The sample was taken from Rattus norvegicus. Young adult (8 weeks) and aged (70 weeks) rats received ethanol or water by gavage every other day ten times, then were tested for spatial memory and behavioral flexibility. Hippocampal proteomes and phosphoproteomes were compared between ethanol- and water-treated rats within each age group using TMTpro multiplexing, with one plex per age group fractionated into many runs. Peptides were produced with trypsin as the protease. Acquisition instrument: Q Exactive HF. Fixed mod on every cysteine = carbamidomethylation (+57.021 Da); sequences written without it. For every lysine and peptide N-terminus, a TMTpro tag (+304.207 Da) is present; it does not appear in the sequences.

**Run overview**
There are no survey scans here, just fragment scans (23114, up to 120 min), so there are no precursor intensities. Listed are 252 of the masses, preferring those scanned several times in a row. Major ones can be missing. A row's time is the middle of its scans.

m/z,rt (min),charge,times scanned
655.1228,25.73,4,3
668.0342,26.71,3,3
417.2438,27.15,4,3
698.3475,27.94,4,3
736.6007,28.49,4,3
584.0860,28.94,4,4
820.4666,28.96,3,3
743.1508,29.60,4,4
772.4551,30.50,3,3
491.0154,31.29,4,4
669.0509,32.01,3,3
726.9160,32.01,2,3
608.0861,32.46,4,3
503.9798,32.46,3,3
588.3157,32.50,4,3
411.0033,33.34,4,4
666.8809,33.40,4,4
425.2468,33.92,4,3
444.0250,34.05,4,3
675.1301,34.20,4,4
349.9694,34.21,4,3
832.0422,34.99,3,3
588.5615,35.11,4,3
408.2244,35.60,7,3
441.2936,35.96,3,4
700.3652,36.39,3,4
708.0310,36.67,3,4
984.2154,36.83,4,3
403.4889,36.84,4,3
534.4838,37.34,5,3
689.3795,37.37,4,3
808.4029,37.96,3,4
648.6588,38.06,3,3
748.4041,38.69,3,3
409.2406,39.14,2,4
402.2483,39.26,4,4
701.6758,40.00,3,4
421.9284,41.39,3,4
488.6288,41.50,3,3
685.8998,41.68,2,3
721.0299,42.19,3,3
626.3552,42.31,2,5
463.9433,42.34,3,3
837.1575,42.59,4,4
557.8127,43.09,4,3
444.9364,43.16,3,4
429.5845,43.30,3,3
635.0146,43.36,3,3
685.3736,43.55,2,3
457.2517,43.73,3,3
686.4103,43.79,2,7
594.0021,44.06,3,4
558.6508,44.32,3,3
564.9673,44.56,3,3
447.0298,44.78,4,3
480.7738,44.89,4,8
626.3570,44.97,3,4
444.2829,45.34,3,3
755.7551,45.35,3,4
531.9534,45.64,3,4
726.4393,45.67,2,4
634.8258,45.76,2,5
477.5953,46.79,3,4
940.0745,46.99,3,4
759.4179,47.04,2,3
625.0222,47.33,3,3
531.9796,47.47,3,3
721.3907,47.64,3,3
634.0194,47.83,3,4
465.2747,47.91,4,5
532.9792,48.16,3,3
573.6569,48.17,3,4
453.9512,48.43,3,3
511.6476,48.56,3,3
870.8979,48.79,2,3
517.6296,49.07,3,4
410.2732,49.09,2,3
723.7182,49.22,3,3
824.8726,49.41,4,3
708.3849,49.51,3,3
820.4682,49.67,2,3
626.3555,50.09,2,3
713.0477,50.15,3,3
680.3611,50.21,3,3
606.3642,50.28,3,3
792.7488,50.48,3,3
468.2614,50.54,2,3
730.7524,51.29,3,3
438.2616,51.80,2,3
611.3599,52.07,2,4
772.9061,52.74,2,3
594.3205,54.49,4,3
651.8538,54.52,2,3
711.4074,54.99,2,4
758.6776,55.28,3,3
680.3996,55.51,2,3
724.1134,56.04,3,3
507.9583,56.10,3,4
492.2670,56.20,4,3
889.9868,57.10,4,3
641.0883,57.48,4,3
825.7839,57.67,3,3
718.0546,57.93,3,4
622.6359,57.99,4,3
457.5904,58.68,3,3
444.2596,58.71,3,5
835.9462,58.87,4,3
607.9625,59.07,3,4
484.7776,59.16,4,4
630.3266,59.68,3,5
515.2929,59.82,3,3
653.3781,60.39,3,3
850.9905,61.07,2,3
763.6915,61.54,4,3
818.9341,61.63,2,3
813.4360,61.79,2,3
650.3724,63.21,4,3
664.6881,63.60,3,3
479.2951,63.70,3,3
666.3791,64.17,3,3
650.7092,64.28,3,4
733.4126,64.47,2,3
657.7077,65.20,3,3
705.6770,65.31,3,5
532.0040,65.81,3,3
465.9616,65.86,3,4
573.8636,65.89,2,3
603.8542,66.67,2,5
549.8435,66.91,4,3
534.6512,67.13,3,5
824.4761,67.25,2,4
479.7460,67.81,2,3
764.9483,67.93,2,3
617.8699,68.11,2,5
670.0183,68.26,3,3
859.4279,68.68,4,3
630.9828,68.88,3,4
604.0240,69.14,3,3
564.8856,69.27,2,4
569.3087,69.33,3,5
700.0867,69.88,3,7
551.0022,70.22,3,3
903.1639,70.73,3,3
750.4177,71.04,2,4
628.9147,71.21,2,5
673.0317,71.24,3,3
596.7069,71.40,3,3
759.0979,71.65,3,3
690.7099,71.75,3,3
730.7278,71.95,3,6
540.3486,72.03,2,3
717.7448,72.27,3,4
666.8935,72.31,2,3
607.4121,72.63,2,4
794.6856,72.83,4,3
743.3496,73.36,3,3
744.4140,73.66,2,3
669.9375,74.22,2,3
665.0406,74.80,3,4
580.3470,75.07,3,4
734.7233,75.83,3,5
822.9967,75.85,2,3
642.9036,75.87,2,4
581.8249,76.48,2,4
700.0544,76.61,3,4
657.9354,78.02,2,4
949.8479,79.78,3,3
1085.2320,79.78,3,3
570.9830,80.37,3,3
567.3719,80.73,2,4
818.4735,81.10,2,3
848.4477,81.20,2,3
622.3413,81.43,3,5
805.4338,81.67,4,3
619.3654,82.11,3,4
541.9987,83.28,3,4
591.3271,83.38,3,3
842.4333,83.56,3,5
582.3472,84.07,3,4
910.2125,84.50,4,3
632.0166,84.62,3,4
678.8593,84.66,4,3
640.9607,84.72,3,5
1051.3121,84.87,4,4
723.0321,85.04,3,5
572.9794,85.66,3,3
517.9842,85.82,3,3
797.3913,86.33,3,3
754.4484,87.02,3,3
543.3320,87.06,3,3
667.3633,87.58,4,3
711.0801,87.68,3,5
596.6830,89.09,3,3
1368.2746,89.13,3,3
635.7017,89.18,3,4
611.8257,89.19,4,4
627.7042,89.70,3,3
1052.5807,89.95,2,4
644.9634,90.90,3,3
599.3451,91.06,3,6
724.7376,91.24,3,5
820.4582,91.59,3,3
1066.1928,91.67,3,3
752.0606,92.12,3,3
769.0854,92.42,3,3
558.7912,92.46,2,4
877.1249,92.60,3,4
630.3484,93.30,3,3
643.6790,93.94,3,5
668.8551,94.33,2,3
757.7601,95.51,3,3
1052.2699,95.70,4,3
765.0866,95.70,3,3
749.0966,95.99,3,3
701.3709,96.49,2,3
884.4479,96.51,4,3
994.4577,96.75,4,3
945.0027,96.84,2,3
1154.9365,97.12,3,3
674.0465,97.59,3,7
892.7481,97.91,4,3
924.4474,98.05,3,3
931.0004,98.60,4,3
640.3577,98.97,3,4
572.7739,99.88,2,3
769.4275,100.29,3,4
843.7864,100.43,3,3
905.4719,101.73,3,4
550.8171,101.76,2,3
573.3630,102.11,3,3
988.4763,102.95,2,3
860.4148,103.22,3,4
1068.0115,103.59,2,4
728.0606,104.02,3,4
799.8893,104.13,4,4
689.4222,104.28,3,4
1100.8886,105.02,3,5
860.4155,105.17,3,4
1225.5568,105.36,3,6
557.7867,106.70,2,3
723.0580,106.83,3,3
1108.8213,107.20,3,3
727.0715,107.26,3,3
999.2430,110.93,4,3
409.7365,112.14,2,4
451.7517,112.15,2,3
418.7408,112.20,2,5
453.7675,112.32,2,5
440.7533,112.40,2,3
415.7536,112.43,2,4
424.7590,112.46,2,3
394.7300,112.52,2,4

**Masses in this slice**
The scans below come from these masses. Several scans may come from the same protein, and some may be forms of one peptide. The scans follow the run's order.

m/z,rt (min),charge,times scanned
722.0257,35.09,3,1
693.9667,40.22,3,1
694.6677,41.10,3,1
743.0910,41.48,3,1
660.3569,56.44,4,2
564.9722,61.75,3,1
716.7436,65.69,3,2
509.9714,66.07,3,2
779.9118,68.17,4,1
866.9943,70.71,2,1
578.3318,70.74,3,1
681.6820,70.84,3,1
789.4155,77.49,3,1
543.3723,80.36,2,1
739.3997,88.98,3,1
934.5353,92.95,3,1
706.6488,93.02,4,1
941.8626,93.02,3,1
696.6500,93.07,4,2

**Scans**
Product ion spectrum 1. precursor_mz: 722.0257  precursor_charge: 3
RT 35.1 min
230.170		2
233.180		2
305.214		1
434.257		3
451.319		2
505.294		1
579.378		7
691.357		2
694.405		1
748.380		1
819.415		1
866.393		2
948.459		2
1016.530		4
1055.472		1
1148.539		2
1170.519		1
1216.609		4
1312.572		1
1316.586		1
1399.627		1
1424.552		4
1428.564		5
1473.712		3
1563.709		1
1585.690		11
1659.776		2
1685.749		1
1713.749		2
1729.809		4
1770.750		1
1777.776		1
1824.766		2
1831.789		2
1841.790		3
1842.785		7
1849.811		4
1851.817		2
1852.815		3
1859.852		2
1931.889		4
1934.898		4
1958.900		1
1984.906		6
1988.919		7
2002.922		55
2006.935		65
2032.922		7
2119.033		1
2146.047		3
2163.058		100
Ion assignments:
| m/z | ion |
|---|---|
| 1585.690 | b14 |
| 579.378 | y3 |
| 1216.609 | y10 |
| 1473.712 | y13 |
| 434.257 | b1 |
| 691.357 | b4 |
| 1659.776 | y15 |
| 948.459 | b7 |
| 451.319 | y1 |
| 1713.749 | b16 |
| 1399.627 | b12 |
| 305.214 | intact tag |
| 1170.519 | b9 |
| 694.405 | y4 |
| 819.415 | b6 |
| 505.294 | b2 |
| 1685.749 | a16 |
| 748.380 | b5 |
Leading candidate: EAGEGAEAEGATADGAK with a sodium ion in place of a proton (+21.982 Da) (unlocalised) [40%]; alternatively none of these [60%]
From: Myristoylated alanine-rich C-kinase substrate (Marcks, P30009), if the peptide is right

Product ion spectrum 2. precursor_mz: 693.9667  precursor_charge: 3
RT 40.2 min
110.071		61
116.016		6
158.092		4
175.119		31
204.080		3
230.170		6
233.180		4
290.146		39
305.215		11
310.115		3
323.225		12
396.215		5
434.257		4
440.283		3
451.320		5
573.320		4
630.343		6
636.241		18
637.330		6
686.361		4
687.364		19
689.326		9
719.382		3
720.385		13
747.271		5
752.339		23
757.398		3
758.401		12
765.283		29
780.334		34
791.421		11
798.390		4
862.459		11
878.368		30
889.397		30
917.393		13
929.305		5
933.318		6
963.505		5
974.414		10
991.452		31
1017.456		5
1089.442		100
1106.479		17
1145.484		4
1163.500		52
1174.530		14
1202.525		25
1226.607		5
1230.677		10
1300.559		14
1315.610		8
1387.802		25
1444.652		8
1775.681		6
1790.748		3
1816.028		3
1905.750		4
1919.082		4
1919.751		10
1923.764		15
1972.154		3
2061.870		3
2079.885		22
Ion assignments: no ion series assigned
Leading candidate: none found

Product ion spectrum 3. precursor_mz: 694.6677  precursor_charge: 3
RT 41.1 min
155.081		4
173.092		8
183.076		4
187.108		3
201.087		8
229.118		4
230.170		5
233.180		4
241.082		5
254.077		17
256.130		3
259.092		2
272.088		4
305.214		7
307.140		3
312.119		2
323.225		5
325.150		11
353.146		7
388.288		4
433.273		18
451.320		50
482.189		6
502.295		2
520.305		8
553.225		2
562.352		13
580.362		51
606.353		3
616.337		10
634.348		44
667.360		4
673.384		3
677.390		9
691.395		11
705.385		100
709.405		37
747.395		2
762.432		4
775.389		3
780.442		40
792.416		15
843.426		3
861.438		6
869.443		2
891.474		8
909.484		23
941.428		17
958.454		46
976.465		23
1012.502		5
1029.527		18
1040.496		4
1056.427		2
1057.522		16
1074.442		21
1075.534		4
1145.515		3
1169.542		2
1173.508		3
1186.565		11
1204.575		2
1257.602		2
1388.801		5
Ion assignments:
| m/z | ion |
|---|---|
| 705.385 | b4 |
| 580.362 | y2 |
| 451.320 | y1 |
| 634.348 | b3 |
| 780.442 | y4 |
| 709.405 | y3 |
| 976.465 | b7-H3PO4 |
| 909.484 | y5 |
| 1074.442 | b7 |
| 433.273 | b1 |
| 792.416 | b5 |
| 562.352 | y2-H2O |
| 691.395 | y3-H2O |
| 616.337 | b3-H2O |
| 677.390 | a4 |
| 891.474 | y5-H2O |
| 201.087 | int. EA |
| 520.305 | b2 |
| 173.092 | int. EA-CO |
| 305.214 | intact tag |
| 861.438 | b6-H3PO4 |
| 241.082 | int. EE-H2O |
| 762.432 | y4-H2O |
| 183.076 | int. EA-H2O |
| 229.118 | int. VE |
| 1075.534 | b8-H3PO4 |
| 606.353 | a3 |
| 775.389 | b5-NH3 |
| 1173.508 | b8 |
| 1145.515 | a8 |
| 1204.575 | b9-H3PO4 |
| 502.295 | b2-H2O |
| 259.092 | int. EE |
| 1056.427 | b7-H2O |
Leading candidate: QSNASS(ph)DVEAEEK [98%]
From: PC4 and SFRS1-interacting protein (Psip1, Q812D1)

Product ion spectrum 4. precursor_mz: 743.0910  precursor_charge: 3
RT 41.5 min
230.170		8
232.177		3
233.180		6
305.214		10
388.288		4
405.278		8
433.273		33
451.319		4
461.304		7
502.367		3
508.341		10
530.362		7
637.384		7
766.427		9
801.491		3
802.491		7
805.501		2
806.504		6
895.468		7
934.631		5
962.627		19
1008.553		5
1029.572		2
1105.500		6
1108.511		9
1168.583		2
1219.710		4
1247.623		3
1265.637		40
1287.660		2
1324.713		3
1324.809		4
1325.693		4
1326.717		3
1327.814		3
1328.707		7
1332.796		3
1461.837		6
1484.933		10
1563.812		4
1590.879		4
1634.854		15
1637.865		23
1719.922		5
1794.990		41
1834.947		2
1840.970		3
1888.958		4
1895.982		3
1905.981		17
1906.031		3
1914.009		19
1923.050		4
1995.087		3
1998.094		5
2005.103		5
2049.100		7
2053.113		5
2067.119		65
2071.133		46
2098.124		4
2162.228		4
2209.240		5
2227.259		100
Ion assignments:
| m/z | ion |
|---|---|
| 2227.259 | precursor |
| 1794.990 | y10 |
| 1265.637 | y8 |
| 433.273 | b1 |
| 962.627 | b3 |
| 508.341 | y2 |
| 305.214 | intact tag |
| 766.427 | y4 |
| 405.278 | a1 |
| 895.468 | y5 |
| 637.384 | y3 |
| 1461.837 | b7 |
| 1719.922 | b9 |
| 934.631 | a3 |
| 1008.553 | y6 |
| 451.319 | y1 |
| 1590.879 | b8 |
| 1219.710 | b5 |
| 1332.796 | b6 |
| 1247.623 | y8-H2O |
| 1168.583 | y7 |
| 1029.572 | int. PKPCLE |
Leading candidate: QPKPCLEEEGK [99%]
From: Dendrin (Ddn, P50617)

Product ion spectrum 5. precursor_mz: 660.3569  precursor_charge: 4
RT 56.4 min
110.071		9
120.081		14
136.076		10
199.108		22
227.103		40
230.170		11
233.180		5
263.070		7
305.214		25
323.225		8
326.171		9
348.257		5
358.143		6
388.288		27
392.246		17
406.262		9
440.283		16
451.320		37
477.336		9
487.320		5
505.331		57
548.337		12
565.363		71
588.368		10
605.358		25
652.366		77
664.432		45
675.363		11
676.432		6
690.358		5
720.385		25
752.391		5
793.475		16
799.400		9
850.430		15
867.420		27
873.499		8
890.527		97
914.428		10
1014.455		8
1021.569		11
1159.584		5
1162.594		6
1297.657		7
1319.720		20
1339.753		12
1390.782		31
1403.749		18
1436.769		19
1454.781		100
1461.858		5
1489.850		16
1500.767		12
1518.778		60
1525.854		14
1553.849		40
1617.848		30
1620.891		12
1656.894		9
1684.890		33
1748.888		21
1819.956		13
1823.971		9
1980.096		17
Ion assignments:
| m/z | ion |
|---|---|
| 1454.781 | b8-CH4SO |
| 890.527 | y5 |
| 652.366 | b3 |
| 565.363 | y2 |
| 1518.778 | b8 |
| 505.331 | b2 |
| 664.432 | y3 |
| 1553.849 | b9-CH4SO |
| 227.103 | int. PE |
| 451.320 | y1 |
| 1684.890 | b10-CH4SO |
| 1617.848 | b9 |
| 305.214 | intact tag |
| 720.385 | int. DGKD |
| 605.358 | int. DGK |
| 199.108 | int. PE-CO |
| 1748.888 | b10 |
| 1403.749 | b7 |
| 392.246 | b1 |
| 793.475 | y4 |
| 850.430 | b5-CH4SO |
| 1339.753 | b7-CH4SO |
| 548.337 | y2-NH3 |
| 1500.767 | b8-H2O |
| 1021.569 | y6 |
| 914.428 | b5 |
| 588.368 | b3-CH4SO |
| 477.336 | a2 |
| 799.400 | b4 |
| 326.171 | int. PEV |
| 873.499 | y5-NH3 |
| 263.070 | int. M(ox)D |
| 358.143 | int. MPE |
| 487.320 | b2-H2O |
| 752.391 | int. M(ox)DGK |
Leading candidate: SIM(ox)M(ox)DGKDVMPEVNK [99%]
From: Glucose-6-phosphate isomerase (Gpi, Q6P6V0)

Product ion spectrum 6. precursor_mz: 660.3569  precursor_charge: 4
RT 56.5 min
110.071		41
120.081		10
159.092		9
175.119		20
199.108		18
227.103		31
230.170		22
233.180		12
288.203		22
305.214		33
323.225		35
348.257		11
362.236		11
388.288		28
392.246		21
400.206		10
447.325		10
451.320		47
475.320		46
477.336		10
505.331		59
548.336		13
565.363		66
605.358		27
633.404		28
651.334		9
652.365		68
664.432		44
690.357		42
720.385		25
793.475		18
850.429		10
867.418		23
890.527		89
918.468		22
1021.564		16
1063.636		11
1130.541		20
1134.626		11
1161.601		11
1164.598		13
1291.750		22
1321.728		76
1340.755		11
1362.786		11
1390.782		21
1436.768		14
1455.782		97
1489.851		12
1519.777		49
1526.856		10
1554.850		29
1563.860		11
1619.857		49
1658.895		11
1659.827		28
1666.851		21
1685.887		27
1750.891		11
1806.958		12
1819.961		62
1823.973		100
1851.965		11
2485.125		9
The same precursor as scan 5 and at about the same time. The peaks in common include that scan's b2, b3, y1, y2, y3, y4, y5 and y6.
Ion assignments:
| m/z | ion |
|---|---|
| 890.527 | y5 |
| 652.365 | b3 |
| 565.363 | y2 |
| 505.331 | b2 |
| 451.320 | y1 |
| 664.432 | y3 |
| 305.214 | intact tag |
| 605.358 | int. DGK |
| 720.385 | int. DGKD |
| 392.246 | b1 |
| 793.475 | y4 |
| 1021.564 | y6 |
| 548.336 | y2-NH3 |
| 477.336 | a2 |
| 850.429 | b5-CH4SO |
Leading candidate: SIM(ox)M(ox)DGKDVMPEVNK [95%]
From: Glucose-6-phosphate isomerase (Gpi, Q6P6V0)

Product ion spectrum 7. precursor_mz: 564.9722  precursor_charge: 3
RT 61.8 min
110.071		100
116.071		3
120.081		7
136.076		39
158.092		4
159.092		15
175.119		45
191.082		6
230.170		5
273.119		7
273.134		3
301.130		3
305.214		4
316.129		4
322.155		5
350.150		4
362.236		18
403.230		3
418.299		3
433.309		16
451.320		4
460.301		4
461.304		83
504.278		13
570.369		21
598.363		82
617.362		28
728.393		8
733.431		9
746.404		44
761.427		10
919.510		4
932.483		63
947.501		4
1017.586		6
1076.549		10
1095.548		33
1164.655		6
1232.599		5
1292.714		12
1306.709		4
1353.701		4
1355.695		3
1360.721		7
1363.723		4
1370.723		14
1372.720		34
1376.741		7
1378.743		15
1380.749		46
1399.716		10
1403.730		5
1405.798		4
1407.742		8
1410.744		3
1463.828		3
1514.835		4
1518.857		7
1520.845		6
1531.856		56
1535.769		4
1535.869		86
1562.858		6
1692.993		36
Ion assignments:
| m/z | ion |
|---|---|
| 110.071 | H immonium |
| 461.304 | b2 |
| 598.363 | b3 |
| 932.483 | y7 |
| 175.119 | y1 |
| 746.404 | y6 |
| 136.076 | Y immonium |
| 1095.548 | y8 |
| 617.362 | y5 |
| 570.369 | a3 |
| 362.236 | b1 |
| 433.309 | a2 |
| 159.092 | W immonium |
| 504.278 | y4 |
| 761.427 | b4 |
| 1076.549 | b6 |
| 733.431 | a4 |
| 728.393 | y6-H2O |
| 273.119 | y2-NH3 |
| 1232.599 | y9 |
| 322.155 | int. YW-CO |
| 158.092 | y1-NH3 |
| 350.150 | int. YW |
| 919.510 | a5 |
| 947.501 | b5 |
| 316.129 | int. WE |
| 305.214 | intact tag |
| 403.230 | y3 |
| 273.134 | int. HY-CO |
| 301.130 | int. HY |
Leading candidate: GVHYWELTIDR [99%]
From: E3 ubiquitin-protein ligase TRIM9 (Trim9, Q91ZY8)

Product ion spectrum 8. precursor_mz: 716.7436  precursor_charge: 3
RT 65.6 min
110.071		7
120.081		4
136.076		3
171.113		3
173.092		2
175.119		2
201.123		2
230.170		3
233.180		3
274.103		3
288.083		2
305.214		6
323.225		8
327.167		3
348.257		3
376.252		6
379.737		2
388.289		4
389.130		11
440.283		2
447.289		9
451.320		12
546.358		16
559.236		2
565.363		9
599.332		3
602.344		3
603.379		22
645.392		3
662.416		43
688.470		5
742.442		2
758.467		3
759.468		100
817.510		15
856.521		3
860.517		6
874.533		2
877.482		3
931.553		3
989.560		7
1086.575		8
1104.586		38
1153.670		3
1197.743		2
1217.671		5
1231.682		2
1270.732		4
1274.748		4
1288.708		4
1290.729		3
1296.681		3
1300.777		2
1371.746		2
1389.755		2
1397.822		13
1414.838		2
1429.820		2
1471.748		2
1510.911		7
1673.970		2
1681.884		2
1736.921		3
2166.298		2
Ion assignments:
| m/z | ion |
|---|---|
| 759.468 | y4 |
| 662.416 | y3 |
| 1104.586 | b9 |
| 603.379 | b4 |
| 546.358 | b3 |
| 817.510 | b6 |
| 451.320 | y1 |
| 389.130 | int. TGN(deam)D |
| 565.363 | y2 |
| 447.289 | b2 |
| 1086.575 | b9-H2O |
| 989.560 | b8 |
| 376.252 | b1 |
| 305.214 | intact tag |
| 860.517 | y5 |
| 1217.671 | b10 |
| 1288.708 | b11 |
| 274.103 | int. TGN(deam) |
| 171.113 | int. AV |
| 856.521 | b7-H2O |
| 931.553 | y6 |
| 645.392 | y3-NH3 |
| 348.257 | a1 |
| 1371.746 | b12-H2O |
| 173.092 | int. AT |
| 288.083 | int. GN(deam)D |
| 742.442 | y4-NH3 |
| 874.533 | b7 |
| 1389.755 | b12 |
Leading candidate: AAVGLTGN(deam)DIATPPNK [99%]
From: Microtubule-associated protein 4 (Map4, Q5M7W5)

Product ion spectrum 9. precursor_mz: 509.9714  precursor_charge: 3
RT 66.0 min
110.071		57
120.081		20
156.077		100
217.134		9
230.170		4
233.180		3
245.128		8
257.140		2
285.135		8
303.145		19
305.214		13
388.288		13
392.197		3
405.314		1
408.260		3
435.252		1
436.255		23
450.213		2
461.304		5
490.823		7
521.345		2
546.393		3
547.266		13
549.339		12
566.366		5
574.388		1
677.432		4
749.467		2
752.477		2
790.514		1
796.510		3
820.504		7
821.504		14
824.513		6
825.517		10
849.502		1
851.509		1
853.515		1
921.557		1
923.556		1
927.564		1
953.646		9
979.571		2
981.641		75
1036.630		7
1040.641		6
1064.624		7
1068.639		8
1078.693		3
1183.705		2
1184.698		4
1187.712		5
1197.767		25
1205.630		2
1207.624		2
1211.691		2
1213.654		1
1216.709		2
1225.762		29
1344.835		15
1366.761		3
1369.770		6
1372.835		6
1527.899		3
Ion assignments:
| m/z | ion |
|---|---|
| 156.077 | y1 |
| 981.641 | b3 |
| 110.071 | H immonium |
| 1225.762 | b5 |
| 1197.767 | a5 |
| 436.255 | b1 |
| 120.081 | F immonium |
| 303.145 | y2 |
| 1344.835 | a6 |
| 305.214 | intact tag |
| 547.266 | y4 |
| 549.339 | b2 |
| 953.646 | a3 |
| 217.134 | int. PF-CO |
| 285.135 | y2-H2O |
| 245.128 | int. PF |
| 1372.835 | b6 |
| 677.432 | int. KPF |
| 1527.899 | precursor |
| 408.260 | a1 |
| 1078.693 | b4 |
| 546.393 | int. IK |
| 392.197 | int. PFF |
| 450.213 | y3 |
| 979.571 | y5 |
| 521.345 | a2 |
| 790.514 | int. IKPF |
Leading candidate: MIKPFFH [99%]
From: Thioredoxin (Txn, P11232)

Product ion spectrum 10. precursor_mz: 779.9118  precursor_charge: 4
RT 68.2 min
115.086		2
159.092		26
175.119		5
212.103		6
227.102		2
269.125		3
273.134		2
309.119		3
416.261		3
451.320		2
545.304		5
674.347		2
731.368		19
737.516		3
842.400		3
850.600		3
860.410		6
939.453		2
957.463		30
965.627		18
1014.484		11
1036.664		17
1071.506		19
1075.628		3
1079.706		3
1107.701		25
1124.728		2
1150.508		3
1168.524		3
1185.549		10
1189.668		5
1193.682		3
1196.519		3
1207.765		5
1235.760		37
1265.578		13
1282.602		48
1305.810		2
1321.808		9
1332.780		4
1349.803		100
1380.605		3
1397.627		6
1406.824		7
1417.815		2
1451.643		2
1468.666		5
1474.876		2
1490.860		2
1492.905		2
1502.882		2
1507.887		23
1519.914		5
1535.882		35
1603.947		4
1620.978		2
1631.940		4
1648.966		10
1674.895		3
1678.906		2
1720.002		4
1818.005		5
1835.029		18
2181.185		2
Ion assignments:
| m/z | ion |
|---|---|
| 1349.803 | b7 |
| 1282.602 | y12 |
| 1235.760 | b6 |
| 1535.882 | b8 |
| 957.463 | y8 |
| 159.092 | W immonium |
| 1107.701 | b5 |
| 1507.887 | a8 |
| 1071.506 | y10 |
| 731.368 | y6 |
| 965.627 | b3 |
| 1835.029 | b11 |
| 1036.664 | b4 |
| 1265.578 | y12-NH3 |
| 1014.484 | y9 |
| 1648.966 | b9 |
| 1185.549 | y11 |
| 1321.808 | a7 |
| 860.410 | y7 |
| 1397.627 | y13 |
| 212.103 | int. PN |
| 1468.666 | y14 |
| 545.304 | y4 |
| 1207.765 | a6 |
| 175.119 | y1 |
| 1818.005 | b11-NH3 |
| 1720.002 | b10 |
| 1332.780 | b7-NH3 |
| 1631.940 | b9-NH3 |
| 269.125 | int. PNG |
| 1168.524 | y11-NH3 |
| 737.516 | b1 |
| 416.261 | y3 |
| 1079.706 | a5 |
| 850.600 | b2 |
| 1380.605 | y13-NH3 |
| 842.400 | y7-H2O |
| 1451.643 | y14-NH3 |
| 227.102 | int. PE |
| 939.453 | y8-H2O |
| 1620.978 | a9 |
| 674.347 | y5 |
Leading candidate: KIDAAQNWLADPNGGPEGEEQIR [99%]
From: Vinculin (Vcl, P85972)

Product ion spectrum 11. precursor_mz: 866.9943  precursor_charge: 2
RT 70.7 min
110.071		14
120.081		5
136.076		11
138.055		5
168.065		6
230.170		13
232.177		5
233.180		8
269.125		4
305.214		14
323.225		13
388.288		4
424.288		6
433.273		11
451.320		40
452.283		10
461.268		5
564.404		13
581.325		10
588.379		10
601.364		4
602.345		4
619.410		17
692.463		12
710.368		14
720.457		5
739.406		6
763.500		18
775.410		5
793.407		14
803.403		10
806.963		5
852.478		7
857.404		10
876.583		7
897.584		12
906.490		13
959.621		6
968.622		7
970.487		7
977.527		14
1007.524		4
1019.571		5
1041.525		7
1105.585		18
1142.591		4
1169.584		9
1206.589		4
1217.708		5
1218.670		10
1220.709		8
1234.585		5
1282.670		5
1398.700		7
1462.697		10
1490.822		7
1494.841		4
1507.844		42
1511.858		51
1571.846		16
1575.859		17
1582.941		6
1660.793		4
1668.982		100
Ion assignments:
| m/z | ion |
|---|---|
| 451.320 | y1 |
| 1105.585 | b7-CH4SO |
| 763.500 | y4 |
| 793.407 | b4-CH4SO |
| 710.368 | b3 |
| 305.214 | intact tag |
| 977.527 | b6-CH4SO |
| 564.404 | y2 |
| 906.490 | b5-CH4SO |
| 692.463 | y3 |
| 857.404 | b4 |
| 452.283 | b1 |
| 1218.670 | b8-CH4SO |
| 581.325 | b2 |
| 1169.584 | b7 |
| 1041.525 | b6 |
| 970.487 | b5 |
| 876.583 | y5 |
| 959.621 | y6-CH4SO |
| 424.288 | a1 |
| 1282.670 | b8 |
| 120.081 | F immonium |
| 1217.708 | y8-CH4SO |
Leading candidate: FEEM(ox)IAQIK [99%]
From: T-complex protein 1 subunit epsilon (Cct5, Q68FQ0)

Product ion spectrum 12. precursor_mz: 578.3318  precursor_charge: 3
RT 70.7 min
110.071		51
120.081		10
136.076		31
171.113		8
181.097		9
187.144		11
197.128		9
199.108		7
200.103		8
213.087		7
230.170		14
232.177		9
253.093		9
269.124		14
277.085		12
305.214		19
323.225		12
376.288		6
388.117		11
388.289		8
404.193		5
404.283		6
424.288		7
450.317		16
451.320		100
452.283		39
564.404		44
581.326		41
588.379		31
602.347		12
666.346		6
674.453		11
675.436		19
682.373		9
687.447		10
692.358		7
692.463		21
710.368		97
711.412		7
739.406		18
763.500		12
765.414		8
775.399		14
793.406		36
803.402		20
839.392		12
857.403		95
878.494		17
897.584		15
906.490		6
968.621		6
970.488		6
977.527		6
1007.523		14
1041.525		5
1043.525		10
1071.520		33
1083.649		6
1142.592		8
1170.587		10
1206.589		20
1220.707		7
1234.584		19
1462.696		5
The same neutral mass as scan 11, in a different charge state and at about the same time. Recurring here: scan 11's b3, b4, b5, b6, y1, y2, y3 and y4.
Ion assignments:
| m/z | ion |
|---|---|
| 451.320 | y1 |
| 710.368 | b3 |
| 857.403 | b4 |
| 564.404 | y2 |
| 581.326 | b2 |
| 452.283 | b1 |
| 793.406 | b4-CH4SO |
| 692.463 | y3 |
| 305.214 | intact tag |
| 675.436 | y3-NH3 |
| 839.392 | b4-H2O |
| 763.500 | y4 |
| 277.085 | int. EM(ox) |
| 674.453 | y3-H2O |
| 120.081 | F immonium |
| 682.373 | a3 |
| 200.103 | int. AQ |
| 692.358 | b3-H2O |
| 424.288 | a1 |
| 970.488 | b5 |
| 906.490 | b5-CH4SO |
| 977.527 | b6-CH4SO |
| 1041.525 | b6 |
Leading candidate: FEEM(ox)IAQIK [99%]
From: T-complex protein 1 subunit epsilon (Cct5, Q68FQ0)

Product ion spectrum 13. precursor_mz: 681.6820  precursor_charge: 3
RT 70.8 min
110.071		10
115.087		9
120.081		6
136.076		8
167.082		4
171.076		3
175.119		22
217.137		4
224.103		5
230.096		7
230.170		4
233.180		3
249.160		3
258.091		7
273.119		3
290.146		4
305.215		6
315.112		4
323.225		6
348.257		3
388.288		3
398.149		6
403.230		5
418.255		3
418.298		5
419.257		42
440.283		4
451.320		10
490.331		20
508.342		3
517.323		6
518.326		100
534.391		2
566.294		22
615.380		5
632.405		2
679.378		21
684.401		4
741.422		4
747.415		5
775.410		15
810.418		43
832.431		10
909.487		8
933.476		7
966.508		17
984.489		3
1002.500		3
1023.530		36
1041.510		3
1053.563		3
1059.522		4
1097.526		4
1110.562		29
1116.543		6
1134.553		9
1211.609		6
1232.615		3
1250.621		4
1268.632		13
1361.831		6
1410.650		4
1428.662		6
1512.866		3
Ion assignments:
| m/z | ion |
|---|---|
| 518.326 | b2 |
| 810.418 | y6 |
| 419.257 | b1 |
| 1023.530 | y9 |
| 1110.562 | y10 |
| 175.119 | y1 |
| 566.294 | y4 |
| 679.378 | y5 |
| 490.331 | a2 |
| 966.508 | y8 |
| 775.410 | b4 |
| 1268.632 | y12 |
| 832.431 | b5 |
| 1134.553 | b9 |
| 136.076 | Y immonium |
| 909.487 | y7 |
| 258.091 | int. PC |
| 230.096 | int. PC-CO |
| 933.476 | b6 |
| 305.215 | intact tag |
| 1428.662 | y13 |
| 1211.609 | y11 |
| 1116.543 | b9-H2O |
| 747.415 | a4 |
| 403.230 | y3 |
| 615.380 | b3 |
| 1250.621 | y12-H2O |
| 1059.522 | b8-H2O |
| 290.146 | y2 |
| 315.112 | int. PCG |
| 1410.650 | y13-H2O |
| 273.119 | y2-NH3 |
| 1002.500 | b7-H2O |
Leading candidate: NVPCGTSGGVMIYIDR [99%]
From: Erlin-1 (Erlin1, B1WBY7)

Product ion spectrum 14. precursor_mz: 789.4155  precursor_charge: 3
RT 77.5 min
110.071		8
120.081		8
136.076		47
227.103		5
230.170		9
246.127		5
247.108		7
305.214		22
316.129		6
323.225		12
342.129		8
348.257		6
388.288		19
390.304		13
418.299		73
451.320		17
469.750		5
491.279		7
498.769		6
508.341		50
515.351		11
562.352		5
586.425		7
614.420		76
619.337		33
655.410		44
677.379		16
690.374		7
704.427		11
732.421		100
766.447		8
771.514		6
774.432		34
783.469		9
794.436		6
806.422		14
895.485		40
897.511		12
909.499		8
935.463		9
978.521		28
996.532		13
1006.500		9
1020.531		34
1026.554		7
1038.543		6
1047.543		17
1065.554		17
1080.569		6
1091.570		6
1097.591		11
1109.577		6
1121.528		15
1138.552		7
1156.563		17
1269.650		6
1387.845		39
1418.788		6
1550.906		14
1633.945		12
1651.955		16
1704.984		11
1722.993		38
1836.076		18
Ion assignments:
| m/z | ion |
|---|---|
| 732.421 | b5 |
| 508.341 | y2 |
| 136.076 | Y immonium |
| 655.410 | y3 |
| 895.485 | b6 |
| 619.337 | b4 |
| 978.521 | b7-H2O |
| 305.214 | intact tag |
| 451.320 | y1 |
| 1156.563 | b8 |
| 996.532 | b7 |
| 897.511 | y5 |
| 1097.591 | y7 |
| 704.427 | a5 |
| 783.469 | y4 |
| 766.447 | y4-NH3 |
| 120.081 | F immonium |
| 1026.554 | y6 |
| 491.279 | b2 |
| 1138.552 | b8-H2O |
| 1269.650 | b9 |
| 1080.569 | y7-NH3 |
| 348.257 | a1 |
Leading candidate: ADAGIYTCIAENQFGK [99%]
From: Contactin-3 (Cntn3, Q62682)

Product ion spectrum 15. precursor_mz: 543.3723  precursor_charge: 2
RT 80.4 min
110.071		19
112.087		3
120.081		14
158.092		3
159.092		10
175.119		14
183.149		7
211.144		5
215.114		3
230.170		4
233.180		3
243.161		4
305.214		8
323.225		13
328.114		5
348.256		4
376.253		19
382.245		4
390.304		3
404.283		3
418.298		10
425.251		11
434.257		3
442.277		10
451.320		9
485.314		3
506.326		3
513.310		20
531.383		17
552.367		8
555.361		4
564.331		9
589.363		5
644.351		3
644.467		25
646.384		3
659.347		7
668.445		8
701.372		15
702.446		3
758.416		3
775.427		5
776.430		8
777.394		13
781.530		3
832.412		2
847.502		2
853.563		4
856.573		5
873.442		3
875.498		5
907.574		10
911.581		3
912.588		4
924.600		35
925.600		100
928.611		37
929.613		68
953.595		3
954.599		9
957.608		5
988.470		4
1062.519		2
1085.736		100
Ion assignments:
| m/z | ion |
|---|---|
| 1085.736 | precursor |
| 644.467 | b3 |
| 531.383 | b2 |
| 175.119 | y1 |
| 425.251 | y4-NH3 |
| 442.277 | y4 |
| 418.298 | b1 |
| 668.445 | y6 |
| 305.214 | intact tag |
| 555.361 | y5 |
| 158.092 | y1-NH3 |
| 390.304 | a1 |
| 215.114 | y2-NH3 |
| 112.087 | R-NH3 immonium |
Leading candidate: LLLPLGR [40%]; alternatively none of these [60%]
From: Peroxisomal biogenesis factor 26 (Pex26, A6ILB8), if the peptide is right

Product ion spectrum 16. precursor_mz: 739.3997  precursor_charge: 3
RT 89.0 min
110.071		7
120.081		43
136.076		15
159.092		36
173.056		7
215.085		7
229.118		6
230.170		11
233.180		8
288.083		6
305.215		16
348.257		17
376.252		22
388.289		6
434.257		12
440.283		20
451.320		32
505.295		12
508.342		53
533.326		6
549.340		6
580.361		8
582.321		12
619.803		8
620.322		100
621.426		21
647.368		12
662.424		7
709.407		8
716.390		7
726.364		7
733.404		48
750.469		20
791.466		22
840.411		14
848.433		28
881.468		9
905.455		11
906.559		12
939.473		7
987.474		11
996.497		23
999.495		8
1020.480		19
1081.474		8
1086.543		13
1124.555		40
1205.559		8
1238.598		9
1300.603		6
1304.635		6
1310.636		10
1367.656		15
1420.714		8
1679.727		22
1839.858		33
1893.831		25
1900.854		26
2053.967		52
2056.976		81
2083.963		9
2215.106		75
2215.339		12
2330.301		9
Ion assignments:
| m/z | ion |
|---|---|
| 508.342 | y2 |
| 733.404 | precursor-H2O 3+ |
| 120.081 | F immonium |
| 1124.555 | b7 |
| 159.092 | W immonium |
| 451.320 | y1 |
| 996.497 | b6 |
| 621.426 | y3 |
| 750.469 | y4 |
| 305.215 | intact tag |
| 1367.656 | b9 |
| 647.368 | b3 |
| 906.559 | y6 |
| 1310.636 | b8 |
| 881.468 | b5 |
| 716.390 | b4-H2O |
| 533.326 | b2 |
Leading candidate: DINSFDQWGVELGK [99%]
From: Glucose-6-phosphate isomerase (Gpi, Q6P6V0)

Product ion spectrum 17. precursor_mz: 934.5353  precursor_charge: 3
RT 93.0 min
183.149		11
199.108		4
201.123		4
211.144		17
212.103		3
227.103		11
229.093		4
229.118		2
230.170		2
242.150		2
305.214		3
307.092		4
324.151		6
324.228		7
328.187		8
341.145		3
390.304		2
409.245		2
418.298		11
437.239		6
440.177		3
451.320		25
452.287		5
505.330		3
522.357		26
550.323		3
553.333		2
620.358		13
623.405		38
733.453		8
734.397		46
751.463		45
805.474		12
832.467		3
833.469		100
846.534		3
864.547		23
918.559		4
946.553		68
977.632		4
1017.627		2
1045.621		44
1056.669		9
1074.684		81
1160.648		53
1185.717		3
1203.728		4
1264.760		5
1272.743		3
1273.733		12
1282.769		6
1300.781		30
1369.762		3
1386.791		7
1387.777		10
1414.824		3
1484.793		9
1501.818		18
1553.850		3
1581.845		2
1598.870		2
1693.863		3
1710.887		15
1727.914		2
Ion assignments:
| m/z | ion |
|---|---|
| 833.469 | b5 |
| 1074.684 | y7 |
| 946.553 | b6 |
| 1160.648 | b8 |
| 734.397 | b4 |
| 751.463 | y4 |
| 1045.621 | b7 |
| 623.405 | y3 |
| 1300.781 | y9 |
| 522.357 | y2 |
| 451.320 | y1 |
| 864.547 | y5 |
| 1501.818 | b11 |
| 211.144 | int. PL |
| 1710.887 | b13-NH3 |
| 620.358 | b3 |
| 1273.733 | b9 |
| 805.474 | a5 |
| 183.149 | int. PL-CO |
| 418.298 | b1 |
| 227.103 | int. PE |
| 1387.777 | b10 |
| 1484.793 | b11-NH3 |
| 1056.669 | y7-H2O |
| 328.187 | int. LVD |
| 733.453 | y4-H2O |
| 324.228 | int. PLI |
| 1282.769 | y9-H2O |
| 437.239 | int. PEPL |
| 452.287 | int. PLIQ |
| 918.559 | a6 |
| 977.632 | y6 |
| 1203.728 | y8 |
| 229.093 | int. NN |
| 199.108 | int. PE-CO |
| 201.123 | int. DI-CO |
| 1185.717 | y8-H2O |
| 212.103 | int. NP |
| 505.330 | b2 |
| 550.323 | int. PEPLI |
| 1369.762 | b10-H2O |
| 846.534 | y5-H2O |
| 305.214 | intact tag |
| 341.145 | int. NPE |
| 1414.824 | y10 |
| 1581.845 | b12-NH3 |
| 1727.914 | b13 |
| 1598.870 | b12 |
| 553.333 | int. PLIQT |
| 229.118 | int. DI |
| 1017.627 | a7 |
| 242.150 | int. IQ |
| 390.304 | a1 |
Leading candidate: ISDNVLVDINNPEPLIQTAK [99%]
From: T-complex protein 1 subunit epsilon (Cct5, Q68FQ0)

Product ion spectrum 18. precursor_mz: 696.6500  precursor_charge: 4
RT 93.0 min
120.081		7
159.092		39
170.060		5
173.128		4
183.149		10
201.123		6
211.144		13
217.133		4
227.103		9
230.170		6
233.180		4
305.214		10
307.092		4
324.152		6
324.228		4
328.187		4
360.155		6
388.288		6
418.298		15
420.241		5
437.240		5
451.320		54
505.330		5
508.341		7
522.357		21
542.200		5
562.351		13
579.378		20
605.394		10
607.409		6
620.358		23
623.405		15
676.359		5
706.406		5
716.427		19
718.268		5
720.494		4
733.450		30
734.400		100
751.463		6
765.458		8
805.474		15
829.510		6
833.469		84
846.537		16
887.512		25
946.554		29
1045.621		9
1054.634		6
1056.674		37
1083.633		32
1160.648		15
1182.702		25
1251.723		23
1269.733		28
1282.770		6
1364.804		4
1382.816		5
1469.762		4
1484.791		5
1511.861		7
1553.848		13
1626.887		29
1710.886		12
Ion assignments: no ion series assigned
Leading candidate: not identified

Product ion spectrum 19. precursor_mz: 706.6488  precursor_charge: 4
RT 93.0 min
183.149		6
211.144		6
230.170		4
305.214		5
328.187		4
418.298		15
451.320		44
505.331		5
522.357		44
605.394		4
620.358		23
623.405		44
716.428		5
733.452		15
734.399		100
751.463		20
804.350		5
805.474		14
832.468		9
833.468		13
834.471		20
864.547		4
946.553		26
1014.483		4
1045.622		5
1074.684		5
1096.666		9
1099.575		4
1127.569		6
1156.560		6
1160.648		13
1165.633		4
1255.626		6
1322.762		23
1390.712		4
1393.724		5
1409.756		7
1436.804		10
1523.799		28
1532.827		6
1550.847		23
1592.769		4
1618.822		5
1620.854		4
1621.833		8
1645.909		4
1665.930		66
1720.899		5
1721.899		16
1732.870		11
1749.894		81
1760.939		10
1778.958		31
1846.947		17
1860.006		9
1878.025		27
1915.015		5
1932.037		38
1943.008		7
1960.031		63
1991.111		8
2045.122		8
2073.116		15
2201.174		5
Relative to scan 17, the neutral mass is about 21.98 Da heavier. The peaks in common include that scan's b7, b8, y1, y2, y3, y4, y5 and y7. Moved by the same mass: that scan's b13 to 1749.894, y9 to 1322.762, y10 to 1436.804.
Ion assignments:
| m/z | ion |
|---|---|
| 734.399 | b4 |
| 1749.894 | b13 |
| 1960.031 | b15 |
| 522.357 | y2 |
| 623.405 | y3 |
| 451.320 | y1 |
| 1932.037 | a15 |
| 1778.958 | y13 |
| 1878.025 | y14 |
| 946.553 | b6 |
| 1322.762 | y9 |
| 620.358 | b3 |
| 1550.847 | y11 |
| 751.463 | y4 |
| 1846.947 | b14 |
| 1721.899 | a13 |
| 418.298 | b1 |
| 2073.116 | b16 |
| 733.452 | y4-H2O |
| 805.474 | a5 |
| 833.468 | b5 |
| 1160.648 | b8 |
| 1732.870 | b13-NH3 |
| 1760.939 | y13-H2O |
| 1436.804 | y10 |
| 1860.006 | y14-H2O |
| 832.468 | y12 2+ |
| 2045.122 | a16 |
| 1991.111 | y15 |
| 1943.008 | b15-NH3 |
| 211.144 | int. PL |
| 183.149 | int. PL-CO |
| 1532.827 | y11-H2O |
| 1045.622 | b7 |
| 1074.684 | y7 |
| 505.331 | b2 |
| 305.214 | intact tag |
| 2201.174 | b17 |
| 328.187 | int. LVD |
| 864.547 | y5 |
| 1645.909 | y12-H2O |
| 605.394 | y3-H2O |
Leading candidate: ISDNVLVDINNPEPLIQTAK + a sodium ion in place of a proton (+21.982 Da) (site open) [90%]
From: T-complex protein 1 subunit epsilon (Cct5, Q68FQ0)

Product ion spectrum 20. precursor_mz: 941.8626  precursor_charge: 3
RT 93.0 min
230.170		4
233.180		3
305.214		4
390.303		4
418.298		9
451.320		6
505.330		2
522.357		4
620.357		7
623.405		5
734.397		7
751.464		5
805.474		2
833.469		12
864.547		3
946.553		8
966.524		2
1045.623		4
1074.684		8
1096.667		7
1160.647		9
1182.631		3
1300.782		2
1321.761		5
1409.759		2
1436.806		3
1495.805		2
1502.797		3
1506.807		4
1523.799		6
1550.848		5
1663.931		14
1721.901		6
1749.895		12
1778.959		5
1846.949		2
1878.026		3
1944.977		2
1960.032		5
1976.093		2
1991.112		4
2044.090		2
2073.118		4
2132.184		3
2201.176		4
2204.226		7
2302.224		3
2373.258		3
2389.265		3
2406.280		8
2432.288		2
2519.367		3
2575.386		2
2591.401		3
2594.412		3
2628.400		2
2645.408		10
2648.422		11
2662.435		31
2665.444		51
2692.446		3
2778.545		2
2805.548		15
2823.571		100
The same neutral mass and time as scan 19, whose y4, y5, y7, y10, y11, y13, y14 and y15 are here too. So this is probably the same peptide, though this scan can't settle it alone.
Ion assignments: no ion series assigned
Leading candidate: unassigned

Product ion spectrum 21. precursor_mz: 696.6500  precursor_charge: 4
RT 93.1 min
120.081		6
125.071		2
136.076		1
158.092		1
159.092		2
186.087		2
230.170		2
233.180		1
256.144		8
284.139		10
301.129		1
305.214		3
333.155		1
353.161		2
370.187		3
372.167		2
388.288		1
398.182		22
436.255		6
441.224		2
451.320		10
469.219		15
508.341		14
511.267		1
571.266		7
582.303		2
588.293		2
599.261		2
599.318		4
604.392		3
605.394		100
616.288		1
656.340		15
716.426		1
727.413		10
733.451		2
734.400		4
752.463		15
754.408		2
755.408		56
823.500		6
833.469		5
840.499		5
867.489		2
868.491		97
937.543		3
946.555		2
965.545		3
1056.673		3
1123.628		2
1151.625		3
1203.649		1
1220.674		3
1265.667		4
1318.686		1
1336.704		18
Ion assignments:
| m/z | ion |
|---|---|
| 605.394 | y3 |
| 451.320 | y1 |
| 833.469 | b5 |
| 734.400 | b4 |
| 1056.673 | y7 |
| 305.214 | intact tag |
| 733.451 | y4 |
| 946.555 | b6 |
| 716.426 | y4-NH3 |
Leading candidate: ISDNVLVDINNPEPLIQT(-h2o)AK [40%]; alternatively none of these [60%]
From: T-complex protein 1 subunit epsilon (Cct5, Q68FQ0), if the peptide is right

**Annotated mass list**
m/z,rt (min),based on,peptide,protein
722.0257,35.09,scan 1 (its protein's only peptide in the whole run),"EAGEGAEAEGATADGAK plus a sodium ion in place of a proton (+21.982 Da), site not determined (only a guess)","Marcks, if the peptide is right (rests on one peptide)"
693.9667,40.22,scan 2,no label,-
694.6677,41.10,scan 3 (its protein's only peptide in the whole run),QSNASS(ph)DVEAEEK,Psip1 (rests on one peptide)
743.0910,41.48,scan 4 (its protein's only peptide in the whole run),QPKPCLEEEGK,Ddn (rests on one peptide)
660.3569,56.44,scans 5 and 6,SIM(ox)M(ox)DGKDVMPEVNK,Gpi
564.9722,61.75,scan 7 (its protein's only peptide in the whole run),GVHYWELTIDR,Trim9 (rests on one peptide)
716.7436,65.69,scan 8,AAVGLTGN(deam)DIATPPNK,Map4
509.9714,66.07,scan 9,MIKPFFH,Txn
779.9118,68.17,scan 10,KIDAAQNWLADPNGGPEGEEQIR,Vcl
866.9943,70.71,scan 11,FEEM(ox)IAQIK,Cct5
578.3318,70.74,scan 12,FEEM(ox)IAQIK,Cct5
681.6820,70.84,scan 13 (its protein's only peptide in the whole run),NVPCGTSGGVMIYIDR,Erlin1 (rests on one peptide)
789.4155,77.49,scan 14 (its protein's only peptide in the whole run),ADAGIYTCIAENQFGK,Cntn3 (rests on one peptide)
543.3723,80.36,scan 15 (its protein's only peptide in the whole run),LLLPLGR (only a guess),"Pex26, if the peptide is right (rests on one peptide)"
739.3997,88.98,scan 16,DINSFDQWGVELGK,Gpi
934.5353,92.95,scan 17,ISDNVLVDINNPEPLIQTAK,Cct5
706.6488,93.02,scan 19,ISDNVLVDINNPEPLIQTAK with a sodium ion in place of a proton (+21.982 Da); the site is not settled,Cct5
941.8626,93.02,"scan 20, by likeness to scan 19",ISDNVLVDINNPEPLIQTAK with a sodium ion in place of a proton (+21.982 Da) (unlocalised),Cct5
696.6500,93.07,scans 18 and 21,ISDNVLVDINNPEPLIQT(-h2o)AK (only a guess),"Cct5, if the peptide is right"

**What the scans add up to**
- Scans 5, 6 and 16: 2 peptides of Glucose-6-phosphate isomerase (Gpi, Q6P6V0). These scans cover residues 110-124 and 506-519 of its 558 residues.
- Scans 11, 12, 17 and 19: 2 peptides of T-complex protein 1 subunit epsilon (Cct5, Q68FQ0). These scans cover residues 151-170 and 285-293 of its 541 residues. Scan 21 may belong here too.